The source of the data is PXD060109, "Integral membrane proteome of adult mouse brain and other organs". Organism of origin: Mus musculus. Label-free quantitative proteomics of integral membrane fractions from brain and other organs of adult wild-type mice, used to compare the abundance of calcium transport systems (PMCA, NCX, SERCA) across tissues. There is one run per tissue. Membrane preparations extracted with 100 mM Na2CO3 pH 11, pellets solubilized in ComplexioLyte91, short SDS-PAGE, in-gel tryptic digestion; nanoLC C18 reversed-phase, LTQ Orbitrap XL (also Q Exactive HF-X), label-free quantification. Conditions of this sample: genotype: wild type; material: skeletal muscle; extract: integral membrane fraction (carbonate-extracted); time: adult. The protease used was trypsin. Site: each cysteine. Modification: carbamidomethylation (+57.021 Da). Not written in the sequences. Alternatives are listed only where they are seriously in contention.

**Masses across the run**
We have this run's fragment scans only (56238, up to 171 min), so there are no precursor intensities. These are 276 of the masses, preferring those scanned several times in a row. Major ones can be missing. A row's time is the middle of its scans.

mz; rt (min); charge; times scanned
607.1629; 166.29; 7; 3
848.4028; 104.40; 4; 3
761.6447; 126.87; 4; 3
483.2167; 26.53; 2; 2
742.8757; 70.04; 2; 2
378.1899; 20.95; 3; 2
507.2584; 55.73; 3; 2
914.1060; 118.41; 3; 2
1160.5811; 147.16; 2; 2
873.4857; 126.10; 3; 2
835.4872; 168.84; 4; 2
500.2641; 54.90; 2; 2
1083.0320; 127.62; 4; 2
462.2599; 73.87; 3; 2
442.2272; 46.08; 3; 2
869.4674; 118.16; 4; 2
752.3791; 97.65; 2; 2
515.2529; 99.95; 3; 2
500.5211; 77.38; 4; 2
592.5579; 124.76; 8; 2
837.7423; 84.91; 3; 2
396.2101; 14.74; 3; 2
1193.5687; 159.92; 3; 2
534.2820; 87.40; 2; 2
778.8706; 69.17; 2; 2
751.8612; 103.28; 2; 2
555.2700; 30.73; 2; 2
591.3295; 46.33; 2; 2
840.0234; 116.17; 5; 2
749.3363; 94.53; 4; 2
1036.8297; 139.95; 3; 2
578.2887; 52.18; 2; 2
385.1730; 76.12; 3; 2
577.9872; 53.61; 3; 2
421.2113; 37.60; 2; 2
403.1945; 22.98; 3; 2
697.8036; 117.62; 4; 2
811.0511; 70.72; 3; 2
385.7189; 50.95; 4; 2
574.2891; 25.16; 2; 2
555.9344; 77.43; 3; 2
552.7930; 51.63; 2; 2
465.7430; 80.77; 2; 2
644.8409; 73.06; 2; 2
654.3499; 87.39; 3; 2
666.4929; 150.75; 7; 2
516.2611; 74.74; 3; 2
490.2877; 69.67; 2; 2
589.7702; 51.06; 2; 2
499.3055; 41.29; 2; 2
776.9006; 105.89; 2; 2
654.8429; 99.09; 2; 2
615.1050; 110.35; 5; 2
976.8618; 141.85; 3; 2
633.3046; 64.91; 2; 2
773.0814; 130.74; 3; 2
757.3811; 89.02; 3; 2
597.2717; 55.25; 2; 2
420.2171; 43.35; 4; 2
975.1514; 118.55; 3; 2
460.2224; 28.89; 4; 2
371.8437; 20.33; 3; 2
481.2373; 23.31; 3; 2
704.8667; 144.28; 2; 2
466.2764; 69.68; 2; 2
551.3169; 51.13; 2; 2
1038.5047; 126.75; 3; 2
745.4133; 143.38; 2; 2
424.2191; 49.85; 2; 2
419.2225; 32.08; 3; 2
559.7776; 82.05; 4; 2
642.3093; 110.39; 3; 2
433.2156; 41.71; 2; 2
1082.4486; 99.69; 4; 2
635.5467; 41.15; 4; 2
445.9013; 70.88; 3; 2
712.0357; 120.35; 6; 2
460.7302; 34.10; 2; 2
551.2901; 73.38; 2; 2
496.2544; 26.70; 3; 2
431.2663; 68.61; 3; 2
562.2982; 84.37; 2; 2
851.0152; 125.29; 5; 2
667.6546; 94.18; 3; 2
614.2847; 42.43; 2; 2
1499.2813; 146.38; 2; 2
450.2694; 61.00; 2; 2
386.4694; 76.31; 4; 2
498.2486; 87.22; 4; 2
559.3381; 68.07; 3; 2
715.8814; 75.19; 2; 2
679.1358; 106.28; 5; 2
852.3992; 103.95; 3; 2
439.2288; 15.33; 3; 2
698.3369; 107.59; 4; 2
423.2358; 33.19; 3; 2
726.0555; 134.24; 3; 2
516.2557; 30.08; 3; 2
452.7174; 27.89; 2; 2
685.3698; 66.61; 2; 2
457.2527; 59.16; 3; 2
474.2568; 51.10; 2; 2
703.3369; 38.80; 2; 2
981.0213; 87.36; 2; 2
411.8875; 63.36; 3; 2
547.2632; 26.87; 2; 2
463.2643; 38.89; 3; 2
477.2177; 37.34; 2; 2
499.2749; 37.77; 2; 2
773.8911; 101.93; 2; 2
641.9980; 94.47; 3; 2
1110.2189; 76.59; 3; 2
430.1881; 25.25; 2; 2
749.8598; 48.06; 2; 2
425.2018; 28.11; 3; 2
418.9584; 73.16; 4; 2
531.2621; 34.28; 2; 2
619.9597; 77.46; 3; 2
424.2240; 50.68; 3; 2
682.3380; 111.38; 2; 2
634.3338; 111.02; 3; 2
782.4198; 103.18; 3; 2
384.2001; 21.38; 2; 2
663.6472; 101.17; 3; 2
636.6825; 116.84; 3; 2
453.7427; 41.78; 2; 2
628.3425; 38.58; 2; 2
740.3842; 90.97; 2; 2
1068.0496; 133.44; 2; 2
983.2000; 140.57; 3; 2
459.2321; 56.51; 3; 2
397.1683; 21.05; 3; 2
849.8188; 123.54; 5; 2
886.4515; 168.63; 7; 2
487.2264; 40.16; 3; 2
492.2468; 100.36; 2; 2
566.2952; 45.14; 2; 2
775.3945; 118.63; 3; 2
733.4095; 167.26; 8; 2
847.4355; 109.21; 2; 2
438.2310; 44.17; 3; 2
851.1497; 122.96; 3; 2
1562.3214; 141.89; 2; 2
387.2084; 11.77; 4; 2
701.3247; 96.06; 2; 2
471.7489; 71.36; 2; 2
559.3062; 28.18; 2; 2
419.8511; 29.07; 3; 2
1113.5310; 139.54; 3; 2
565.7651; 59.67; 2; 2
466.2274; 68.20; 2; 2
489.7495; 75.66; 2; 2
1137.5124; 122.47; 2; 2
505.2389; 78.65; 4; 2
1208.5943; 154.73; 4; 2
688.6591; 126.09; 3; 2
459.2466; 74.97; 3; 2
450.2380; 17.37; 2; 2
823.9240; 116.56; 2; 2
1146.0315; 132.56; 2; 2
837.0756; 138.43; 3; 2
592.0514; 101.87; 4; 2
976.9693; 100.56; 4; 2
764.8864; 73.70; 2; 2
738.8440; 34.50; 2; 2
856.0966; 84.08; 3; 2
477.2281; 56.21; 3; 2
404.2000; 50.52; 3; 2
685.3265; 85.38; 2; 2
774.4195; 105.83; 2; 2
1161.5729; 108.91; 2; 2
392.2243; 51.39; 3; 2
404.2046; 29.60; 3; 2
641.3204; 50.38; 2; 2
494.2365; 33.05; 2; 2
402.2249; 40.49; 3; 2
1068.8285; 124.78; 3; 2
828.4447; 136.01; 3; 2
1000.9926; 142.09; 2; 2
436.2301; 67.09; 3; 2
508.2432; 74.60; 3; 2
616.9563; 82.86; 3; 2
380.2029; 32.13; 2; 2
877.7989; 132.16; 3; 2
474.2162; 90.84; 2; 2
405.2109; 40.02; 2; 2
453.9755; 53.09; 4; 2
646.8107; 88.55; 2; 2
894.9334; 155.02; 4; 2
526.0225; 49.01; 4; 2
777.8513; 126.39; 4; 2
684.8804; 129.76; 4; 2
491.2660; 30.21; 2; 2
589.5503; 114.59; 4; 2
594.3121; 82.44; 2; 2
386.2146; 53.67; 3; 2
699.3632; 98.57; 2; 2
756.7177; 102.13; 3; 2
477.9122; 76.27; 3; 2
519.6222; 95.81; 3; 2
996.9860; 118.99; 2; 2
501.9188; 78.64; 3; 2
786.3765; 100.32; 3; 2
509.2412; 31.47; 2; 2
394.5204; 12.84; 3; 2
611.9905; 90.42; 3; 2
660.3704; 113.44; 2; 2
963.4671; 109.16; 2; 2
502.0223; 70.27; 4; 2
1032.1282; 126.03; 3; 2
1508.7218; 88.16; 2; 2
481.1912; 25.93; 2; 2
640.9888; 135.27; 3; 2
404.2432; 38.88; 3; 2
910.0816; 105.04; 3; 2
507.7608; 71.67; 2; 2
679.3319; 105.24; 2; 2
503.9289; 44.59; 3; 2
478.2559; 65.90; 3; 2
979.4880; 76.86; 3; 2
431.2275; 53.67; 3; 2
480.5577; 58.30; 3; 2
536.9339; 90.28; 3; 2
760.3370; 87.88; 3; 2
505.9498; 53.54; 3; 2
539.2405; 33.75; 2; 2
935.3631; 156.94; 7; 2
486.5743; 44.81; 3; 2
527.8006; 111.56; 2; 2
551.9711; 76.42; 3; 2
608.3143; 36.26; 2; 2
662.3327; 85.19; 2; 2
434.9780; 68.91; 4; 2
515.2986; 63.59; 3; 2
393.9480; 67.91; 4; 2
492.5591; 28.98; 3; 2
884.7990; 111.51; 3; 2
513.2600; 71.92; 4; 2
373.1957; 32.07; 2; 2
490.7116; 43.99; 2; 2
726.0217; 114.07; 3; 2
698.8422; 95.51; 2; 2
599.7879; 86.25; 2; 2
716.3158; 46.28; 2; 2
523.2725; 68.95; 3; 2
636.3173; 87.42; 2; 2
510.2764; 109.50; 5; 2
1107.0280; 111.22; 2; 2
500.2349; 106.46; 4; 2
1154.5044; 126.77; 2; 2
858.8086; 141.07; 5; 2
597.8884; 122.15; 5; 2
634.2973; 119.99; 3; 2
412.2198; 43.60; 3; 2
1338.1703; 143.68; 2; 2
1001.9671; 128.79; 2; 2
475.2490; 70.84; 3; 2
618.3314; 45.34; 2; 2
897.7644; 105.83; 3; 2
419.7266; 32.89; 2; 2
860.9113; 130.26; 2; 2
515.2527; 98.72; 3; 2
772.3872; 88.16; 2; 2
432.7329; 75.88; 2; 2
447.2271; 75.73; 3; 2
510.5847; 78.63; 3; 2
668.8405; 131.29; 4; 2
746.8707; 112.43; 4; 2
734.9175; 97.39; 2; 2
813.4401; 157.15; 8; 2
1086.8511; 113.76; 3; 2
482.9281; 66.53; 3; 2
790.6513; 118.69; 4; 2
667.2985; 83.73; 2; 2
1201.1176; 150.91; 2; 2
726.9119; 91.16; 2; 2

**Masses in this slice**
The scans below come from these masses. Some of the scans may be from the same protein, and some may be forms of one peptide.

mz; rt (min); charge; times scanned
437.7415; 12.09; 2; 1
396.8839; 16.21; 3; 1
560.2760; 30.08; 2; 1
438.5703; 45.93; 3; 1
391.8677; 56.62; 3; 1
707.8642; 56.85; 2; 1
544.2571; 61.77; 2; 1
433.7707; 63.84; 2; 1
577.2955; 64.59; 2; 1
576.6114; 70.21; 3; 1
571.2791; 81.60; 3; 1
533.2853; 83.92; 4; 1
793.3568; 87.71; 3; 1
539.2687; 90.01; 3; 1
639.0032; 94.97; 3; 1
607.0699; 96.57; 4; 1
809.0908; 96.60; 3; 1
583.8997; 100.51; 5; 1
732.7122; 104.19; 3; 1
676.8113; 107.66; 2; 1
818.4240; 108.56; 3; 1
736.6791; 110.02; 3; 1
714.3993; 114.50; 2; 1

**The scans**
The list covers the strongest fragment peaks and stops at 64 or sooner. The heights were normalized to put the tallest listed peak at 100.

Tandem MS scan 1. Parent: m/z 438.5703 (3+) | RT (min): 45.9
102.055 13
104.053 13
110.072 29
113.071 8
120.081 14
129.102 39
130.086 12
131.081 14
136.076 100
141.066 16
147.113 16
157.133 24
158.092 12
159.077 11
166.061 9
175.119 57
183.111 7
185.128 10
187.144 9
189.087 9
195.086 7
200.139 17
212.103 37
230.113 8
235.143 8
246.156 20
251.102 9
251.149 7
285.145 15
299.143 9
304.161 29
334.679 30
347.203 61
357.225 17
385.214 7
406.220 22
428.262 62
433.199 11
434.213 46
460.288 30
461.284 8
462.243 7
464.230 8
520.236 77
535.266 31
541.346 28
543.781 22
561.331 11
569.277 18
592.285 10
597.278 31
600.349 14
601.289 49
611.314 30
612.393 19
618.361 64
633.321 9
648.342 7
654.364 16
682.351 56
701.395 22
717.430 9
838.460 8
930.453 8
Possible sequences:
* [Gln->pyro-Glu]-QKGHYVGTLTAR: 99%
Matched peaks: 110.07 is imm H | 136.08 is imm Y | 158.09 is y1-NH3 | 175.12 is y1 | 246.16 is y2 | 299.14 is b5^2+ | 347.20 is y3 | 406.22 is a4 | 434.21 is b4 | 460.29 is y4 | 561.33 is y5 | 597.28 is b5 | 600.35 is y6-H2O | 618.36 is y6 | 717.43 is y7
Probably mixed in: IDRPEAISEER (3+, m/z 438.89): 304.16 is y2 | 520.24 is y4 | 611.31 is b5 | 633.32 is y5 | 682.35 is b6 | 930.45 is y8

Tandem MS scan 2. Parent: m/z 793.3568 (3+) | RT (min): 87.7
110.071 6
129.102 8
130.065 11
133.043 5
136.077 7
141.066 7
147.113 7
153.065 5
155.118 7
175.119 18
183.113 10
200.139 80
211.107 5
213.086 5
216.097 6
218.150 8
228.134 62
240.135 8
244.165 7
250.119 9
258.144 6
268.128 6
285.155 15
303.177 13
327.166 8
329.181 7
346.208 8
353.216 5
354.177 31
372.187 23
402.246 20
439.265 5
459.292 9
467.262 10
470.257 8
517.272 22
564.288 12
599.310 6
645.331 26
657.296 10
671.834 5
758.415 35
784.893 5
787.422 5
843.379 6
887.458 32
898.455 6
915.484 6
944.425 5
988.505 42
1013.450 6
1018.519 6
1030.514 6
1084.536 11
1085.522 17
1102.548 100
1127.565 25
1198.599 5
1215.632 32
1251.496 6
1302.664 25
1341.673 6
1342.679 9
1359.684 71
Possible sequences:
* NYLHEWTCM[Oxidation]PDQNDVIQAK: 90%
Matched peaks: 110.07 is imm H | 129.10 is y1-H2O | 133.04 is imm C(cam) | 136.08 is imm Y | 147.11 is y1 | 200.14 is y2-H2O | 218.15 is y2 | 250.12 is a2 | 329.18 is y3-NH3 | 346.21 is y3 | 459.29 is y4 | 564.29 is y10^2+ | 657.30 is b5 | 787.42 is y7 | 843.38 is b6 | 898.46 is y8-NH3 | 915.48 is y8 | 944.43 is b7 | 1030.51 is y9 | 1127.57 is y10 | 1251.50 is b9

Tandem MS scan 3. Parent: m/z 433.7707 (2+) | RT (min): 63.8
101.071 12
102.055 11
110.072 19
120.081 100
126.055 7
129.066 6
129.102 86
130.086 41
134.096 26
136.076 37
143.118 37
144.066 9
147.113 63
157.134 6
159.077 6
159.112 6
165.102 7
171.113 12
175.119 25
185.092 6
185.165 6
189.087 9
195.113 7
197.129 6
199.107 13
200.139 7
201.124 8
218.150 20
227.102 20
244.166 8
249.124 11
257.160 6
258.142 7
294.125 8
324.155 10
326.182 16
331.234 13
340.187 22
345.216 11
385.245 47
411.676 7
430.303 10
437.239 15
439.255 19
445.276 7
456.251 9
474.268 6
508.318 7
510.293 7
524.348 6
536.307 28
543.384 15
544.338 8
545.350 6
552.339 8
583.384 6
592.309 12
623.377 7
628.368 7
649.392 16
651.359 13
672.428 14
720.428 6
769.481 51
Possible sequences:
* PPEIVLAK: 99%
Matched peaks: 102.06 is imm E | 129.10 is y1-H2O | 130.09 is y1-NH3 | 147.11 is y1 | 195.11 is b2 | 200.14 is y2-H2O | 201.12 is y2-NH3 | 218.15 is y2 | 324.16 is b3 | 331.23 is y3 | 340.19 is int(PEI) | 385.25 is y7^2+ | 430.30 is y4 | 437.24 is b4 | 439.26 is int(PEIV) | 536.31 is b5 | 543.38 is y5 | 552.34 is int(PEIVL) | 623.38 is int(PEIVLA) | 649.39 is b6 | 672.43 is y6 | 720.43 is b7 | 769.48 is y7

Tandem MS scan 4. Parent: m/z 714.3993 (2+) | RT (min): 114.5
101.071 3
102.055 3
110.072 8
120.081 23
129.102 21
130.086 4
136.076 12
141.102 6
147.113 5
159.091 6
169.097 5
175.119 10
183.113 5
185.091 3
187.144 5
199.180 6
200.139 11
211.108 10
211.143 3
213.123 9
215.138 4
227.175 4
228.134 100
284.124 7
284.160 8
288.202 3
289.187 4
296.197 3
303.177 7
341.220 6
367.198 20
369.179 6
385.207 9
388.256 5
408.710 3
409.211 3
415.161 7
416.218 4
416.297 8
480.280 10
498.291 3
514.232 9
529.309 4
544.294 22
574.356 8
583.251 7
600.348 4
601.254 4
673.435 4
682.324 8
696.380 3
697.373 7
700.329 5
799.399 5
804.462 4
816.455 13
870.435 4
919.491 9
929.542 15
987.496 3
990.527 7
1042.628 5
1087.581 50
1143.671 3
Possible sequences:
* INIPADMVSVVAAK: 99%
Matched peaks: 129.10 is y1-H2O | 130.09 is y1-NH3 | 141.10 is int(PA-CO) | 147.11 is y1 | 169.10 is int(PA) | 200.14 is a2 | 211.11 is b2-NH3 | 211.14 is int(IP) | 228.13 is b2 | 284.12 is int(PAD) | 289.19 is y3 | 341.22 is b3 | 388.26 is y4 | 415.16 is int(PADM) | 514.23 is int(PADMV) | 544.29 is y11^2+ | 574.36 is y6 | 804.46 is y8 | 919.49 is y9 | 990.53 is y10 | 1087.58 is y11

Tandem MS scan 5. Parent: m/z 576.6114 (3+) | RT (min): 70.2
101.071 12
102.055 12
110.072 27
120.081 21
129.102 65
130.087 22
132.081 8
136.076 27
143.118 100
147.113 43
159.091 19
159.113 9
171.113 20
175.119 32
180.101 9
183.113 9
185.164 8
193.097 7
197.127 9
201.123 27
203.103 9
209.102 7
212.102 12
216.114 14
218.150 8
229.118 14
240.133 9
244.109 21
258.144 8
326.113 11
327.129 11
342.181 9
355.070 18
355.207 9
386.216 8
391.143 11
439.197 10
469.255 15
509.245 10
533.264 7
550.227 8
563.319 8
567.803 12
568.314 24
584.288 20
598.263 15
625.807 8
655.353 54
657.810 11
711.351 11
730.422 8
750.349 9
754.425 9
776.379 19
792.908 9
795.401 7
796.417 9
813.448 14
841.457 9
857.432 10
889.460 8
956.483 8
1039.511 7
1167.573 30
Possible sequences:
* GIGWM[Oxidation]PNDSVSVNHAK: 99%
Matched peaks: 110.07 is imm H | 129.10 is y1-H2O | 130.09 is y1-NH3 | 143.12 is a2 | 147.11 is y1 | 159.09 is imm W | 171.11 is b2 | 201.12 is y2-NH3 | 209.10 is int(HA) | 212.10 is int(PN) | 216.11 is int(GW-CO) | 218.15 is y2 | 244.11 is int(GW) | 327.13 is int(PND) | 355.21 is y3 | 391.14 is int(GWM[Oxidation]) | 469.26 is y4 | 568.31 is y5 | 584.29 is y11^2+ | 625.81 is y12-CH4SO^2+ | 655.35 is y6 | 657.81 is y12^2+ | 754.43 is y7 | 841.46 is y8 | 956.48 is y9 | 1167.57 is y11

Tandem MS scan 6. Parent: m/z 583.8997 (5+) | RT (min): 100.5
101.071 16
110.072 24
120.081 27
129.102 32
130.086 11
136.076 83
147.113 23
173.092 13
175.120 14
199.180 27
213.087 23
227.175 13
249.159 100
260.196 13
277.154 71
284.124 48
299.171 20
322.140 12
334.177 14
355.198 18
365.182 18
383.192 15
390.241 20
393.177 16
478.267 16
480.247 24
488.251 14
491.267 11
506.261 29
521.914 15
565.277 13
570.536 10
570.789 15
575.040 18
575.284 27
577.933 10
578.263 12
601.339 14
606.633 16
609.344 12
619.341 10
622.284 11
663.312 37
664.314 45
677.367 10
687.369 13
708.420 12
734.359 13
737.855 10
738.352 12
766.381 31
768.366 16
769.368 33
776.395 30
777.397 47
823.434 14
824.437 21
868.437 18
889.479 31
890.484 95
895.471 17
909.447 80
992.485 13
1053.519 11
Possible sequences:
* ATGYILPPDAVPFVHAHHSSDVQSELK: 90%
Matched peaks: 101.07 is imm Q | 110.07 is imm H | 120.08 is imm F | 129.10 is y1-H2O | 130.09 is y1-NH3 | 136.08 is imm Y | 147.11 is y1 | 173.09 is b2 | 260.20 is y2 | 284.12 is int(PDA) | 322.14 is int(TGY) | 334.18 is int(GYI) | 365.18 is a4 | 383.19 is int(PDAV) | 390.24 is int(YIL) | 393.18 is b4 | 478.27 is a5 | 480.25 is int(PPDAV) | 488.25 is b5-H2O | 506.26 is b5 | 565.28 is y10^2+ | 601.34 is b6-H2O | 606.63 is y16^3+ | 619.34 is b6 | 737.86 is y13^2+ | 738.35 is y13^2+ 13C | 766.38 is y21^3+ | 909.45 is y16^2+ | 992.49 is y9

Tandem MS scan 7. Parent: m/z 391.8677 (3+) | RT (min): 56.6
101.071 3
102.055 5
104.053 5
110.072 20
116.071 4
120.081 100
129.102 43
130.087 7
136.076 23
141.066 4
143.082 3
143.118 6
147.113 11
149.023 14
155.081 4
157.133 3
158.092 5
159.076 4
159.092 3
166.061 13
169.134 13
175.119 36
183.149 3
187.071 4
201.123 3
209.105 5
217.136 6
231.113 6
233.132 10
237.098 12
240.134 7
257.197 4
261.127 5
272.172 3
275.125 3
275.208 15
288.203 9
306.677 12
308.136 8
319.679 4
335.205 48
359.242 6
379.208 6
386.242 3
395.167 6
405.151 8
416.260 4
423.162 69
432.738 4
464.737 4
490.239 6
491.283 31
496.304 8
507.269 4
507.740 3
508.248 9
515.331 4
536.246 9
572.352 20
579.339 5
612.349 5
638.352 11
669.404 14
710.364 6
Possible sequences:
* [Formyl]-HAADIFSEKK: 85%
Matched peaks: 102.06 is imm E | 110.07 is imm H | 120.08 is imm F | 129.10 is y1-H2O | 130.09 is y1-NH3 | 143.08 is int(AA) | 147.11 is y1 | 159.08 is int(AD-CO) | 166.06 is b1 | 187.07 is int(AD) | 209.11 is a2 | 237.10 is b2 | 257.20 is y2-H2O | 275.21 is y2 | 308.14 is b3 | 319.68 is y5^2+ | 386.24 is y3-H2O | 395.17 is a4 | 405.15 is b4-H2O | 423.16 is b4 | 491.28 is y4 | 508.25 is a5 | 536.25 is b5 | 638.35 is y5

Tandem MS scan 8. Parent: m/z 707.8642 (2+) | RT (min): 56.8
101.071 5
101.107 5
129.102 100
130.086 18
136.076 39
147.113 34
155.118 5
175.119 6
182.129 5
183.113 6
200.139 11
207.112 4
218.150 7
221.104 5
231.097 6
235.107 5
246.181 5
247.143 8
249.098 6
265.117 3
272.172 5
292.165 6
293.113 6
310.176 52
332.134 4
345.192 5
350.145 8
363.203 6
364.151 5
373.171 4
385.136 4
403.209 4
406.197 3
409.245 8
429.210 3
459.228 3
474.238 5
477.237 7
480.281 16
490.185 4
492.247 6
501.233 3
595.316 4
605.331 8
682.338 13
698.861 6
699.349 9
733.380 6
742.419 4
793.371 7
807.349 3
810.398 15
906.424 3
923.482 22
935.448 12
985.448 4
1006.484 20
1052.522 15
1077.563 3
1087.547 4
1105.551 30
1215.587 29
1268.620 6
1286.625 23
Possible sequences:
* KAYELQSDAVYK: 99%
Matched peaks: 101.07 is imm Q | 101.11 is a1 | 129.10 is y1-H2O | 130.09 is y1-NH3 | 136.08 is imm Y | 147.11 is y1 | 182.13 is b2-H2O | 183.11 is b2-NH3 | 200.14 is b2 | 207.11 is int(AY-CO) | 235.11 is int(AY) | 265.12 is int(YE-CO) | 292.17 is y2-H2O | 293.11 is int(YE) | 310.18 is y2 | 345.19 is b3-H2O | 363.20 is b3 | 364.15 is int(AYE) | 373.17 is int(SDAV) | 406.20 is int(YEL) | 409.25 is y3 | 474.24 is b4-H2O | 477.24 is int(AYEL) | 480.28 is y4 | 492.25 is b4 | 605.33 is b5 | 682.34 is y6 | 698.86 is parent-H2O^2+ | 699.35 is parent-NH3^2+ | 733.38 is b6 | 793.37 is y7-NH3 | 810.40 is y7 | 923.48 is y8 | 935.45 is b8 | 1006.48 is b9 | 1052.52 is y9 | 1077.56 is a10 | 1087.55 is b10-H2O | 1105.55 is b10 | 1215.59 is y10 | 1268.62 is b11 | 1286.63 is y11

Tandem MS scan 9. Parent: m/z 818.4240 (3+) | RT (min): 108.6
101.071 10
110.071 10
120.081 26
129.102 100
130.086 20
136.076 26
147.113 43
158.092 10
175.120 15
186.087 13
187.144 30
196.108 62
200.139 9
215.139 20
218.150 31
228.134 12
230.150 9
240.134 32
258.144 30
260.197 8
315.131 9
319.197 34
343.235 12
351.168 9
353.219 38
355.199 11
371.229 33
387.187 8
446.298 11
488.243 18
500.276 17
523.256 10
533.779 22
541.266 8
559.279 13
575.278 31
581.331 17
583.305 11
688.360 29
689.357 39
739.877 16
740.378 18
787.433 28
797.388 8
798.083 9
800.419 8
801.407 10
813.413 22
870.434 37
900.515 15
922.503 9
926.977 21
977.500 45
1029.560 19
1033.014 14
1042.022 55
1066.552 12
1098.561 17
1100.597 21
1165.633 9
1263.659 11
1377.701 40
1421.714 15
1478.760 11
Possible sequences:
* [Formyl]-TKIETLNFTPVDDRVDYVTAK: 50%
* TK[Formyl]IETLNFTPVDDRVDYVTAK: 35%
The site of the modification is ambiguous.
Matched peaks (first sequence): 120.08 is imm F | 129.10 is y1-H2O | 130.09 is y1-NH3 | 136.08 is imm Y | 147.11 is y1 | 187.14 is int(TL-CO) | 200.14 is y2-H2O | 215.14 is int(TL) | 218.15 is y2 | 228.13 is int(LN) | 230.15 is a2 | 240.13 is b2-H2O | 258.14 is b2 | 319.20 is y3 | 343.24 is a3 | 353.22 is b3-H2O | 371.23 is b3 | 500.28 is b4 | 533.78 is y9^2+ | 581.33 is y5 | 583.31 is b5-H2O | 689.36 is y12^2+ | 739.88 is y13^2+ | 740.38 is y13^2+ 13C | 813.41 is y14^2+ | 870.43 is y15^2+ | 926.98 is y16^2+ | 977.50 is y17^2+ | 1033.01 is y18-H2O^2+ | 1042.02 is y18^2+ | 1066.55 is y9 | 1098.56 is y19^2+ | 1377.70 is y12 | 1478.76 is y13

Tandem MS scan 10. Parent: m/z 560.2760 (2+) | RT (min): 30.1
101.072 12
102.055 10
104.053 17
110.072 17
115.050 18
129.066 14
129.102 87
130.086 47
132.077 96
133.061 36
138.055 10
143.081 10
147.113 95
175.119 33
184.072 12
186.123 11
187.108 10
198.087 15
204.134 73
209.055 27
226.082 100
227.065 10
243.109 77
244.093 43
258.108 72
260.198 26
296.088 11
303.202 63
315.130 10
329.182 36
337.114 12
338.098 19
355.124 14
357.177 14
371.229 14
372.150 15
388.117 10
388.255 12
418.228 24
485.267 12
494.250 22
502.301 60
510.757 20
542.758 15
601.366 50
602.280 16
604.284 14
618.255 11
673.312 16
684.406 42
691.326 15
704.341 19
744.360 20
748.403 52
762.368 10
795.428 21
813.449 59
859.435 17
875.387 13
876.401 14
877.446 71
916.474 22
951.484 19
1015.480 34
Possible sequences:
* NQEM[Oxidation]VNQIK: 99%
Matched peaks: 101.07 is imm Q | 102.06 is imm E | 104.05 is imm M | 129.10 is y1-H2O | 130.09 is y1-NH3 | 147.11 is y1 | 226.08 is b2-NH3 | 243.11 is b2 | 260.20 is y2 | 355.12 is b3-NH3 | 371.23 is y3-NH3 | 372.15 is b3 | 388.26 is y3 | 485.27 is y4-NH3 | 494.25 is y8-H2O^2+ | 502.30 is y4 | 601.37 is y5 | 618.26 is b5 | 684.41 is y6-CH4SO | 748.40 is y6 | 813.45 is y7-CH4SO | 859.44 is y7-H2O | 877.45 is y7

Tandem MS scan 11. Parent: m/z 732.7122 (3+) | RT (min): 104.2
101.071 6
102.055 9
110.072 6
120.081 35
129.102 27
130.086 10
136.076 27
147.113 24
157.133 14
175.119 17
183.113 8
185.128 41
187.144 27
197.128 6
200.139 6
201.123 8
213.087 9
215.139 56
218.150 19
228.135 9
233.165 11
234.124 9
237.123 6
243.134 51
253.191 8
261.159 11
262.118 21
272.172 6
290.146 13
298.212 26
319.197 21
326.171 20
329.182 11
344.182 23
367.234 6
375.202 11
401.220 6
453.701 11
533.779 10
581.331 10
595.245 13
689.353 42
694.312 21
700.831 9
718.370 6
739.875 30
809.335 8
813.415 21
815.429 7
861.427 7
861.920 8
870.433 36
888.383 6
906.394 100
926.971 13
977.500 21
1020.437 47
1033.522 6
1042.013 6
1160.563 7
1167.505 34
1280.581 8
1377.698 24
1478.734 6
Possible sequences:
* IETLNFTPVDDRVDYVTAK: 99%
Matched peaks: 102.06 is imm E | 120.08 is imm F | 129.10 is y1-H2O | 130.09 is y1-NH3 | 136.08 is imm Y | 147.11 is y1 | 197.13 is int(PV) | 200.14 is y2-H2O | 201.12 is y2-NH3 | 215.14 is a2 | 218.15 is y2 | 228.14 is int(LN) | 234.12 is int(NF-CO) | 243.13 is b2 | 262.12 is int(NF) | 319.20 is y3 | 326.17 is b3-H2O | 329.18 is int(TLN) | 344.18 is b3 | 375.20 is int(LNF) | 533.78 is y9^2+ | 581.33 is y5 | 689.35 is y12^2+ | 718.37 is b6 | 739.88 is y13^2+ | 813.42 is y14^2+ | 861.43 is y15-H2O^2+ | 861.92 is y15-NH3^2+ | 870.43 is y15^2+ | 926.97 is y16^2+ | 977.50 is y17^2+ | 1042.01 is y18^2+ | 1377.70 is y12 | 1478.73 is y13

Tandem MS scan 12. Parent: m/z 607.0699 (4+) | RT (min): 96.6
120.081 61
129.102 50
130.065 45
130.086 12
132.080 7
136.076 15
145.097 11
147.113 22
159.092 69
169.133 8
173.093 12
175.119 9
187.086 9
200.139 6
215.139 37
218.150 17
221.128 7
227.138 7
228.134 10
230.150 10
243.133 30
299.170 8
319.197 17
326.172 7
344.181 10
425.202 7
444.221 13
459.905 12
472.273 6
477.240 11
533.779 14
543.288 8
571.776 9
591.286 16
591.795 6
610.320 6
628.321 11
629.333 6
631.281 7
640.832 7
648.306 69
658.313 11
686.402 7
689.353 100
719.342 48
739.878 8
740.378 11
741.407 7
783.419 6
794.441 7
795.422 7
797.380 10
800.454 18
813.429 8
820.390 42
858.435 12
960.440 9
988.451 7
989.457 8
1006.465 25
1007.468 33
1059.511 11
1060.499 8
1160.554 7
Compared with scan 11, this peptide measures about 229.14 Da heavier. The peaks in common include that scan's y1, y2, y3, y9^2+, y12^2+ and y13^2+. Shifted by that mass: that scan's b2 to 472.27 (b4 here).
Possible sequences:
* TKIETLNFTPVDDRVDYVTAK: 99%
Matched peaks: 120.08 is imm F | 129.10 is y1-H2O | 130.09 is y1-NH3 | 136.08 is imm Y | 147.11 is y1 | 200.14 is y2-H2O | 218.15 is y2 | 230.15 is b2 | 319.20 is y3 | 326.17 is int(IET-H2O) | 344.18 is int(IET) | 459.91 is y12^3+ | 472.27 is b4 | 533.78 is y9^2+ | 591.29 is y10^2+ | 640.83 is y11^2+ | 686.40 is b6 | 689.35 is y12^2+ | 739.88 is y13^2+ | 740.38 is y13^2+ 13C | 783.42 is b7-NH3 | 795.42 is y7 | 800.45 is b7

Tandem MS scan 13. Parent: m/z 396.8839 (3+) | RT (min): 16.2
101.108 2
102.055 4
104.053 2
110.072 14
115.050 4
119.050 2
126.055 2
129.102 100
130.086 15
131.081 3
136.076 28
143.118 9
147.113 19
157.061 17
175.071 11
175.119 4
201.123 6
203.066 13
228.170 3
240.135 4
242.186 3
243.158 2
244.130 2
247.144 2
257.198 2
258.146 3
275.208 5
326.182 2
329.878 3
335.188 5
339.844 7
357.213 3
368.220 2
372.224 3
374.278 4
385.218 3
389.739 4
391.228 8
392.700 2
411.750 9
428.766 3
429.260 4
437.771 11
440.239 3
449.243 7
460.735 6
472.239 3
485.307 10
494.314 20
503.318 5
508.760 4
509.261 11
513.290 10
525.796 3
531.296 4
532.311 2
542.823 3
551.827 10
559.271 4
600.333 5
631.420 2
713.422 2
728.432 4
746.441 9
Possible sequences:
* YKLDHEKQK: 98%
Matched peaks: 101.11 is imm K | 102.06 is imm E | 110.07 is imm H | 129.10 is y1-H2O | 130.09 is y1-NH3 | 136.08 is imm Y | 147.11 is y1 | 258.15 is y2-NH3 | 326.18 is y5-H2O^2+ | 335.19 is y5^2+ | 357.21 is int(KLD) | 392.70 is y6^2+ | 440.24 is y7-H2O^2+ | 449.24 is y7^2+ | 513.29 is y8^2+ | 532.31 is y4

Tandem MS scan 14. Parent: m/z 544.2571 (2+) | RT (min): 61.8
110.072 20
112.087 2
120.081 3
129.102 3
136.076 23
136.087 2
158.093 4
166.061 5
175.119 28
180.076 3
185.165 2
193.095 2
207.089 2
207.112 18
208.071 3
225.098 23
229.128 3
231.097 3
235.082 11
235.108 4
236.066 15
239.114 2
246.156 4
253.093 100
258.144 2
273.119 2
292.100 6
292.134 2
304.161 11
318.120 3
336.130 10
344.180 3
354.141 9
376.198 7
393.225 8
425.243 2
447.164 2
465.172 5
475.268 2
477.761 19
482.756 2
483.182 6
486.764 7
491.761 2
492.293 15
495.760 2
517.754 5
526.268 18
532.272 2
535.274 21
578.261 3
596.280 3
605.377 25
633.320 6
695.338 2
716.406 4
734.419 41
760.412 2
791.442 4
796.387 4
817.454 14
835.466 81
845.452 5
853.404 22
Possible sequences:
* AYGYTLDER: 99%
Matched peaks: 112.09 is imm R-NH3 | 136.08 is imm Y | 158.09 is y1-NH3 | 175.12 is y1 | 207.11 is a2 | 235.11 is b2 | 304.16 is y2 | 532.27 is y4 | 633.32 is y5 | 796.39 is y6 | 853.40 is y7
Probably mixed in: DHTEIVFAR (2+, m/z 544.28): 246.16 is y2 | 253.09 is b2 | 354.14 is b3 | 393.23 is y3 | 483.18 is b4 | 492.29 is y4 | 605.38 is y5 | 695.34 is b6 | 734.42 is y6 | 835.47 is y7

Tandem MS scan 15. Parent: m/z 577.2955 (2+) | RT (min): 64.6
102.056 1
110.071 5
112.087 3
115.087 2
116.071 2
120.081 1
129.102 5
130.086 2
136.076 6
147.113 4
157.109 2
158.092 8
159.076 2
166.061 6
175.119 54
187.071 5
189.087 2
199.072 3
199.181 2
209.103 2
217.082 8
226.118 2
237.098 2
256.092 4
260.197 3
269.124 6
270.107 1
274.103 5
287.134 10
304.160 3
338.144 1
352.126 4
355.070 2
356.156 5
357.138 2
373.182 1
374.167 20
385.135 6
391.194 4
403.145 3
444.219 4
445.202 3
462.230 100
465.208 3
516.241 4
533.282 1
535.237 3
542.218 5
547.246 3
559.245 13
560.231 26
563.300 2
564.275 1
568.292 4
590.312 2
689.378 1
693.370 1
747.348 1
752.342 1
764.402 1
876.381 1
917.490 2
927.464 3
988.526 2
Possible sequences:
* [Formyl]-HADLVNSELK: 40%
Matched peaks: 102.06 is imm E | 110.07 is imm H | 129.10 is y1-H2O | 130.09 is y1-NH3 | 147.11 is y1 | 166.06 is b1 | 209.10 is a2 | 237.10 is b2 | 260.20 is y2 | 352.13 is b3 | 465.21 is b4 | 564.28 is b5 | 568.29 is parent-H2O^2+ | 590.31 is y5 | 689.38 is y6 | 747.35 is b7-H2O | 876.38 is b8-H2O | 917.49 is y8 | 988.53 is y9

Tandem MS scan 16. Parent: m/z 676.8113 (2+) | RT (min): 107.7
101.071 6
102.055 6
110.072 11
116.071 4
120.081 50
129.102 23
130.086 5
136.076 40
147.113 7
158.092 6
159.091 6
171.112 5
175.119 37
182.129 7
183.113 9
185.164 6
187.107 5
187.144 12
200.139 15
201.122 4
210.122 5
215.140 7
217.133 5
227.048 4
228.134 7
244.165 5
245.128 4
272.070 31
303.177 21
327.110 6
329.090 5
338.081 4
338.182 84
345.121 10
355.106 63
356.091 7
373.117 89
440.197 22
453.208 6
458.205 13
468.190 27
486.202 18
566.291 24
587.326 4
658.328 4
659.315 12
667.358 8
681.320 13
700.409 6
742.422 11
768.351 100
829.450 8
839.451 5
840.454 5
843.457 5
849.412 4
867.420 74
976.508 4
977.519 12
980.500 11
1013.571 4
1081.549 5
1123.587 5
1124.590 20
Possible sequences:
* CQ[Ammonia-loss]TLVSDIDYR: 90%
Matched peaks: 136.08 is imm Y | 158.09 is y1-NH3 | 175.12 is y1 | 187.11 is int(VS) | 187.14 is int(TL-CO) | 215.14 is int(TL) | 272.07 is b2 | 338.18 is y2 | 345.12 is a3 | 355.11 is b3-H2O | 356.09 is b3-NH3 | 373.12 is b3 | 453.21 is y3 | 458.21 is a4 | 468.19 is b4-H2O | 486.20 is b4 | 566.29 is y4 | 681.32 is y5 | 768.35 is y6 | 849.41 is y7-H2O | 867.42 is y7 | 980.50 is y8 | 1081.55 is y9

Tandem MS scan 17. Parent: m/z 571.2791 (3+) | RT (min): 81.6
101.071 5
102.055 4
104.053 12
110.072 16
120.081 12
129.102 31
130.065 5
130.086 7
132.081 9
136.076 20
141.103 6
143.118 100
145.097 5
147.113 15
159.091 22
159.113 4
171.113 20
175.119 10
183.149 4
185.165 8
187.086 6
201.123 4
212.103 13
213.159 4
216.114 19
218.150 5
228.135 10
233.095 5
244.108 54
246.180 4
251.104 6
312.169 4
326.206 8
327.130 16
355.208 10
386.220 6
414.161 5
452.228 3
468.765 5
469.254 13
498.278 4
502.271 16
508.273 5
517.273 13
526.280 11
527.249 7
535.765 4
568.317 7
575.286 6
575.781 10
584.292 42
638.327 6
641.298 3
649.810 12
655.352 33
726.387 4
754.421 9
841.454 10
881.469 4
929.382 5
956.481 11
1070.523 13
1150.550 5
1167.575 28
Against scan 5, the neutral mass is about 16.00 Da lighter. Recurring here: that scan's y4, y5, y6, y7, y8, y9, y11 and y11^2+. Shifted by that mass, divided by the ion's charge: that scan's y12^2+ to 649.81.
Possible sequences:
* GIGWMPNDSVSVNHAK: 99%
Matched peaks: 104.05 is imm M | 110.07 is imm H | 129.10 is y1-H2O | 130.09 is y1-NH3 | 143.12 is a2 | 147.11 is y1 | 159.09 is imm W | 171.11 is b2 | 201.12 is y2-NH3 | 212.10 is int(PN) | 216.11 is int(GW-CO) | 218.15 is y2 | 228.14 is b3 | 244.11 is int(GW) | 327.13 is int(PND) | 355.21 is y3 | 414.16 is int(PNDS) | 452.23 is y4-NH3 | 469.25 is y4 | 535.77 is y10^2+ | 568.32 is y5 | 575.29 is y11-H2O^2+ | 575.78 is y11-NH3^2+ | 584.29 is y11^2+ | 638.33 is y6-NH3 | 641.30 is y12-NH3^2+ | 649.81 is y12^2+ | 655.35 is y6 | 754.42 is y7 | 841.45 is y8 | 956.48 is y9 | 1070.52 is y10 | 1150.55 is y11-NH3 | 1167.58 is y11

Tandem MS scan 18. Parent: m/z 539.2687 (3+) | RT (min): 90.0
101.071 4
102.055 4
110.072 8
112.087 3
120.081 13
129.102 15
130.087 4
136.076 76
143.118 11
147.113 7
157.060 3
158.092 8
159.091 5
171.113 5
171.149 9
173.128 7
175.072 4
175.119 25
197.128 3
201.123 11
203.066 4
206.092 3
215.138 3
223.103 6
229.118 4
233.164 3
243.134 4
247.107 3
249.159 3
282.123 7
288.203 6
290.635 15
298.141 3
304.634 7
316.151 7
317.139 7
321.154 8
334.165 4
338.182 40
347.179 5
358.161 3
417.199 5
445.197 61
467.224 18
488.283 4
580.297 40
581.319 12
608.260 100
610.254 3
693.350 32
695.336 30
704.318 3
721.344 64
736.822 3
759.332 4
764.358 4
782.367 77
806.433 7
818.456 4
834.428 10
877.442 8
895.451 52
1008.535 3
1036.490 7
Possible sequences:
* RCQYILSDLEYR: 99%
Matched peaks: 101.07 is imm Q | 102.06 is imm E | 112.09 is imm R-NH3 | 136.08 is imm Y | 158.09 is y1-NH3 | 173.13 is int(LS-CO) | 175.07 is int(SD-CO) | 175.12 is y1 | 201.12 is int(LS) | 203.07 is int(SD) | 215.14 is int(LE-CO) | 223.10 is b3^2+ | 229.12 is int(DL) | 243.13 is int(LE) | 298.14 is int(LSD-H2O) | 304.63 is b4^2+ | 316.15 is int(LSD) | 317.14 is b2 | 321.15 is y2-NH3 | 338.18 is y2 | 358.16 is int(DLE) | 417.20 is a3 | 445.20 is b3 | 467.22 is y3 | 608.26 is b4 | 693.35 is a5 | 695.34 is y5 | 704.32 is b5-NH3 | 721.34 is b5 | 764.36 is y6-H2O | 782.37 is y6 | 806.43 is a6 | 834.43 is b6 | 877.44 is y7-H2O | 895.45 is y7 | 1008.54 is y8 | 1036.49 is b8

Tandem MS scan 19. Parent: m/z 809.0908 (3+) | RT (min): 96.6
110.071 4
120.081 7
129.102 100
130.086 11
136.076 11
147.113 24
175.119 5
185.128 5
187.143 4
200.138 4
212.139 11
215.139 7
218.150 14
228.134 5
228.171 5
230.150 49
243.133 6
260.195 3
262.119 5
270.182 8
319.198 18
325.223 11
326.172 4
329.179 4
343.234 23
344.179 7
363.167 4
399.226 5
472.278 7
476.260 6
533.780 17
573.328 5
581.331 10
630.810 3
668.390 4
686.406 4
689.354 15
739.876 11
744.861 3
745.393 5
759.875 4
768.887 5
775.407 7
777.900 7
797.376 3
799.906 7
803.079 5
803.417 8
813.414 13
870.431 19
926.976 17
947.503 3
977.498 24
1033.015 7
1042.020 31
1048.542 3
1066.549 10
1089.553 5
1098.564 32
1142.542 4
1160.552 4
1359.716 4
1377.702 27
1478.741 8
Same neutral mass as scan 12, in a different charge state and at about the same time. Shared peaks include that scan's b4, b6, y1, y2, y3, y9^2+, y12^2+ and y13^2+.
Possible sequences:
* TKIETLNFTPVDDRVDYVTAK: 99%
Matched peaks: 120.08 is imm F | 129.10 is y1-H2O | 130.09 is y1-NH3 | 136.08 is imm Y | 147.11 is y1 | 187.14 is int(TL-CO) | 200.14 is y2-H2O | 212.14 is b2-H2O | 215.14 is int(TL) | 218.15 is y2 | 228.13 is int(LN) | 230.15 is b2 | 243.13 is int(IE) | 262.12 is int(NF) | 319.20 is y3 | 325.22 is b3-H2O | 326.17 is int(IET-H2O) | 329.18 is int(TLN) | 343.23 is b3 | 344.18 is int(IET) | 363.17 is int(NFT) | 472.28 is b4 | 533.78 is y9^2+ | 573.33 is b5 | 581.33 is y5 | 686.41 is b6 | 689.35 is y12^2+ | 739.88 is y13^2+ | 775.41 is y20^3+ | 803.42 is parent-NH3^3+ | 813.41 is y14^2+ | 870.43 is y15^2+ | 926.98 is y16^2+ | 977.50 is y17^2+ | 1033.02 is y18-H2O^2+ | 1042.02 is y18^2+ | 1048.54 is y9-H2O | 1066.55 is y9 | 1089.55 is y19-H2O^2+ | 1098.56 is y19^2+ | 1359.72 is b12 | 1377.70 is y12 | 1478.74 is y13

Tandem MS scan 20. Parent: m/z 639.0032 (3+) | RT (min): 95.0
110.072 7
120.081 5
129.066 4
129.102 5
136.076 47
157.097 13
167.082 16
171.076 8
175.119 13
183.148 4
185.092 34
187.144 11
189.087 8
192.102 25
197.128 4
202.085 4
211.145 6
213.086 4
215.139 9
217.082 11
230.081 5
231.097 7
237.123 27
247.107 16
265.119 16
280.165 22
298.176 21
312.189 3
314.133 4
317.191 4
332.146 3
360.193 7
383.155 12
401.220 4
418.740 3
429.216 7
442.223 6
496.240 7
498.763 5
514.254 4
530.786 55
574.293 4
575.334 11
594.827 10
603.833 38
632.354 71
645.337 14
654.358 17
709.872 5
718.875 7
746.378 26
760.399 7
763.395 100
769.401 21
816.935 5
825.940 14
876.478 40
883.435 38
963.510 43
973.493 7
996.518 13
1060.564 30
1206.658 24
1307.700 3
Possible sequences:
* YTLTETPLLHTAQEAAR: 99%
Matched peaks: 110.07 is imm H | 136.08 is imm Y | 175.12 is y1 | 183.15 is int(PL-CO) | 187.14 is int(TL-CO) | 197.13 is int(TL-H2O) | 211.15 is int(PL) | 213.09 is int(TE-H2O) | 215.14 is int(TL) | 231.10 is int(TE) | 237.12 is a2 | 247.11 is b2-H2O | 265.12 is b2 | 312.19 is int(TPL) | 317.19 is y3 | 332.15 is int(TET) | 360.19 is b3-H2O | 442.22 is y8^2+ | 498.76 is y9^2+ | 574.29 is y5 | 594.83 is y11-H2O^2+ | 603.83 is y11^2+ | 645.34 is y6 | 654.36 is y12^2+ | 709.87 is y13-H2O^2+ | 718.88 is y13^2+ | 746.38 is y7 | 760.40 is y14-H2O^2+ | 769.40 is y14^2+ | 816.94 is y15-H2O^2+ | 825.94 is y15^2+ | 876.48 is y16^2+ | 883.44 is y8 | 996.52 is y9 | 1206.66 is y11 | 1307.70 is y12
Probably mixed in: TDPSIMGGMIVR (2+, m/z 638.82): 217.08 is b2 | 314.13 is b3 | 514.25 is b5 | 575.33 is y5 | 632.35 is y6 | 763.40 is y7 | 963.51 is y9 | 1060.56 is y10

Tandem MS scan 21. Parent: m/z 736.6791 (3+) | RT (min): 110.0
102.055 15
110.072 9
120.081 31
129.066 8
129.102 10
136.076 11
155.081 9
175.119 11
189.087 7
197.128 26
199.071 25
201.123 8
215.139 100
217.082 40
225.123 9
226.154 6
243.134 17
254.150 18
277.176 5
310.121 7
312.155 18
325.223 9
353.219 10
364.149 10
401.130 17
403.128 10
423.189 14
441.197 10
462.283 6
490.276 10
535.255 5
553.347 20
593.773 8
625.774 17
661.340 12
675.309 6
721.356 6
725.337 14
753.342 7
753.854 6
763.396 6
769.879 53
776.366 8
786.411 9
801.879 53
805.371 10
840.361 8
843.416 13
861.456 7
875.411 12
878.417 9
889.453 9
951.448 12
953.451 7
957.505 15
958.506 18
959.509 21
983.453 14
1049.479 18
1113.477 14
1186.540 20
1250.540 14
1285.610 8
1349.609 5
Possible sequences:
* EISEFPGVVHCLDFQQM[Oxidation]R: 99%
Matched peaks: 102.06 is a1 | 110.07 is imm H | 120.08 is imm F | 155.08 is int(PG) | 175.12 is y1 | 189.09 is int(SE-CO) | 199.07 is int(SE-H2O) | 201.12 is int(IS) | 215.14 is a2 | 217.08 is int(SE) | 225.12 is b2-H2O | 243.13 is b2 | 254.15 is int(PGV) | 312.16 is b3-H2O | 353.22 is int(PGVV) | 364.15 is int(SEF) | 441.20 is b4-H2O | 490.28 is int(PGVVH) | 593.77 is y9-CH4SO^2+ | 625.77 is y9^2+ | 661.34 is y5-CH4SO | 675.31 is y10^2+ | 725.34 is y5 | 769.88 is y13-CH4SO^2+ | 776.37 is y6-CH4SO | 801.88 is y13^2+ | 840.36 is y6 | 843.42 is y14-CH4SO^2+ | 875.41 is y14^2+ | 889.45 is y7-CH4SO | 951.45 is y16-CH4SO^2+ | 953.45 is y7 | 983.45 is y16^2+ | 1049.48 is y8-CH4SO | 1113.48 is y8 | 1186.54 is y9-CH4SO | 1250.54 is y9 | 1285.61 is y10-CH4SO | 1349.61 is y10

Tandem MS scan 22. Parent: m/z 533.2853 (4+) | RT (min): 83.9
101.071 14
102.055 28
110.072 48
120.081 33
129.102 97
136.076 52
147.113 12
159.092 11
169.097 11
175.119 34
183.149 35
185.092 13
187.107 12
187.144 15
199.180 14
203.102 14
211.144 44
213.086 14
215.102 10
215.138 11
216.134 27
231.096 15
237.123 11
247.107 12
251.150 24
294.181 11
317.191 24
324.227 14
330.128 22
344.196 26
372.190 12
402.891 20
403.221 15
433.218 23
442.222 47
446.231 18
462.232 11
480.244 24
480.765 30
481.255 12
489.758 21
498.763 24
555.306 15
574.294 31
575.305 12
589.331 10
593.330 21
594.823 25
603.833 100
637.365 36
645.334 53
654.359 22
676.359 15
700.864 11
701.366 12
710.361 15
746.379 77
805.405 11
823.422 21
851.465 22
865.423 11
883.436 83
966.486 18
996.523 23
Relative to scan 20, the neutral mass is about 215.12 Da heavier. Shared peaks include that scan's y6, y7, y8, y8^2+, y9, y9^2+, y11^2+ and y12^2+. Shifted by that mass: that scan's b2 to 480.24 (b4 here).
Possible sequences:
* SKYTLTETPLLHTAQEAAR: 99%
Matched peaks: 101.07 is imm Q | 102.06 is imm E | 110.07 is imm H | 136.08 is imm Y | 175.12 is y1 | 183.15 is int(PL-CO) | 187.14 is int(TL-CO) | 203.10 is int(TE-CO) | 211.14 is int(PL) | 213.09 is int(TE-H2O) | 215.14 is int(TL) | 216.13 is b2 | 231.10 is int(TE) | 251.15 is int(LH) | 317.19 is y3 | 324.23 is int(PLL) | 402.89 is y11^3+ | 433.22 is y8-H2O^2+ | 442.22 is y8^2+ | 446.23 is y4 | 462.23 is b4-H2O | 480.24 is b4 | 489.76 is y9-H2O^2+ | 498.76 is y9^2+ | 555.31 is y10^2+ | 574.29 is y5 | 593.33 is b5 | 594.82 is y11-H2O^2+ | 603.83 is y11^2+ | 645.33 is y6 | 654.36 is y12^2+ | 710.36 is y13-NH3^2+ | 746.38 is y7 | 805.41 is b7-H2O | 823.42 is b7 | 865.42 is y8-H2O | 883.44 is y8 | 996.52 is y9

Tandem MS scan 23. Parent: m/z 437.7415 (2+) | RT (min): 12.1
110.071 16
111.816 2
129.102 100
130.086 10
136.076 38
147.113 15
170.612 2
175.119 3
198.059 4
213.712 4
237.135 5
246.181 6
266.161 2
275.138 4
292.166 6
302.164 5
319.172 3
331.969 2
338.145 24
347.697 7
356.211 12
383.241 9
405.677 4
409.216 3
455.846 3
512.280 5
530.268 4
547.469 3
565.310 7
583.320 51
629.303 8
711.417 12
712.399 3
Possible sequences:
* YKAEHVK: 99%
Matched peaks: 110.07 is imm H | 129.10 is y1-H2O | 130.09 is y1-NH3 | 136.08 is imm Y | 147.11 is y1 | 237.14 is int(HV) | 246.18 is y2 | 275.14 is b2-NH3 | 292.17 is b2 | 338.15 is int(AEH) | 347.70 is y6-NH3^2+ | 356.21 is y6^2+ | 383.24 is y3 | 512.28 is y4 | 565.31 is y5-H2O | 583.32 is y5 | 629.30 is b5 | 711.42 is y6

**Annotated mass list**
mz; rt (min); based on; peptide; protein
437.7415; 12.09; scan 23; YKAEHVK; Neb
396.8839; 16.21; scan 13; YKLDHEKQK; Neb
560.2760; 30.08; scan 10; NQEM[Oxidation]VNQIK; Neb
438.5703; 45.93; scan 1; [Gln->pyro-Glu]-QKGHYVGTLTAR; Neb
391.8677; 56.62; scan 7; [Formyl]-HAADIFSEKK; Neb
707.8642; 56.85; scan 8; KAYELQSDAVYK; Neb
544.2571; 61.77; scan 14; AYGYTLDER; Neb
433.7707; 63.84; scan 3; PPEIVLAK; Neb
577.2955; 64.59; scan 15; [Formyl]-HADLVNSELK (only a guess); Neb, if the peptide is right
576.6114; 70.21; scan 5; GIGWM[Oxidation]PNDSVSVNHAK; Neb
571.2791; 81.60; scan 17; GIGWMPNDSVSVNHAK; Neb
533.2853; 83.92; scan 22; SKYTLTETPLLHTAQEAAR; Neb
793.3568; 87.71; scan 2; NYLHEWTCM[Oxidation]PDQNDVIQAK; Neb
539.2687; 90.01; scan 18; RCQYILSDLEYR; Neb
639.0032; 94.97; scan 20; YTLTETPLLHTAQEAAR; Neb
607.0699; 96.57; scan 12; TKIETLNFTPVDDRVDYVTAK; Neb
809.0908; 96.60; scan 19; TKIETLNFTPVDDRVDYVTAK; Neb
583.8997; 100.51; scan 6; ATGYILPPDAVPFVHAHHSSDVQSELK; Neb
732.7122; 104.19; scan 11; IETLNFTPVDDRVDYVTAK; Neb
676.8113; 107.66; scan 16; CQ[Ammonia-loss]TLVSDIDYR; Neb
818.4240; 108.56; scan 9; [Formyl]-TKIETLNFTPVDDRVDYVTAK (site uncertain); Neb
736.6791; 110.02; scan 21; EISEFPGVVHCLDFQQM[Oxidation]R; Neb
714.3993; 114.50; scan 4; INIPADMVSVVAAK; Neb

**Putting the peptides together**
- Scans 1, 2, 3, 4, 5, 6, 7, 8, 9, 10, 11, 12, 13, 14, 16, 17, 18, 19, 20, 21, 22 and 23: 19 peptides of Nebulin (Neb, A0A571BF58). These scans cover residues 4732-4750, 4796-4837, 4845-4870, 4873-4893, 4913-4931, 4947-4980, 5023-5036, 5104-5112, 5130-5137, 5192-5200, 5235-5252 and 5282-5293 of its 7523 residues. Scan 15 may belong here too.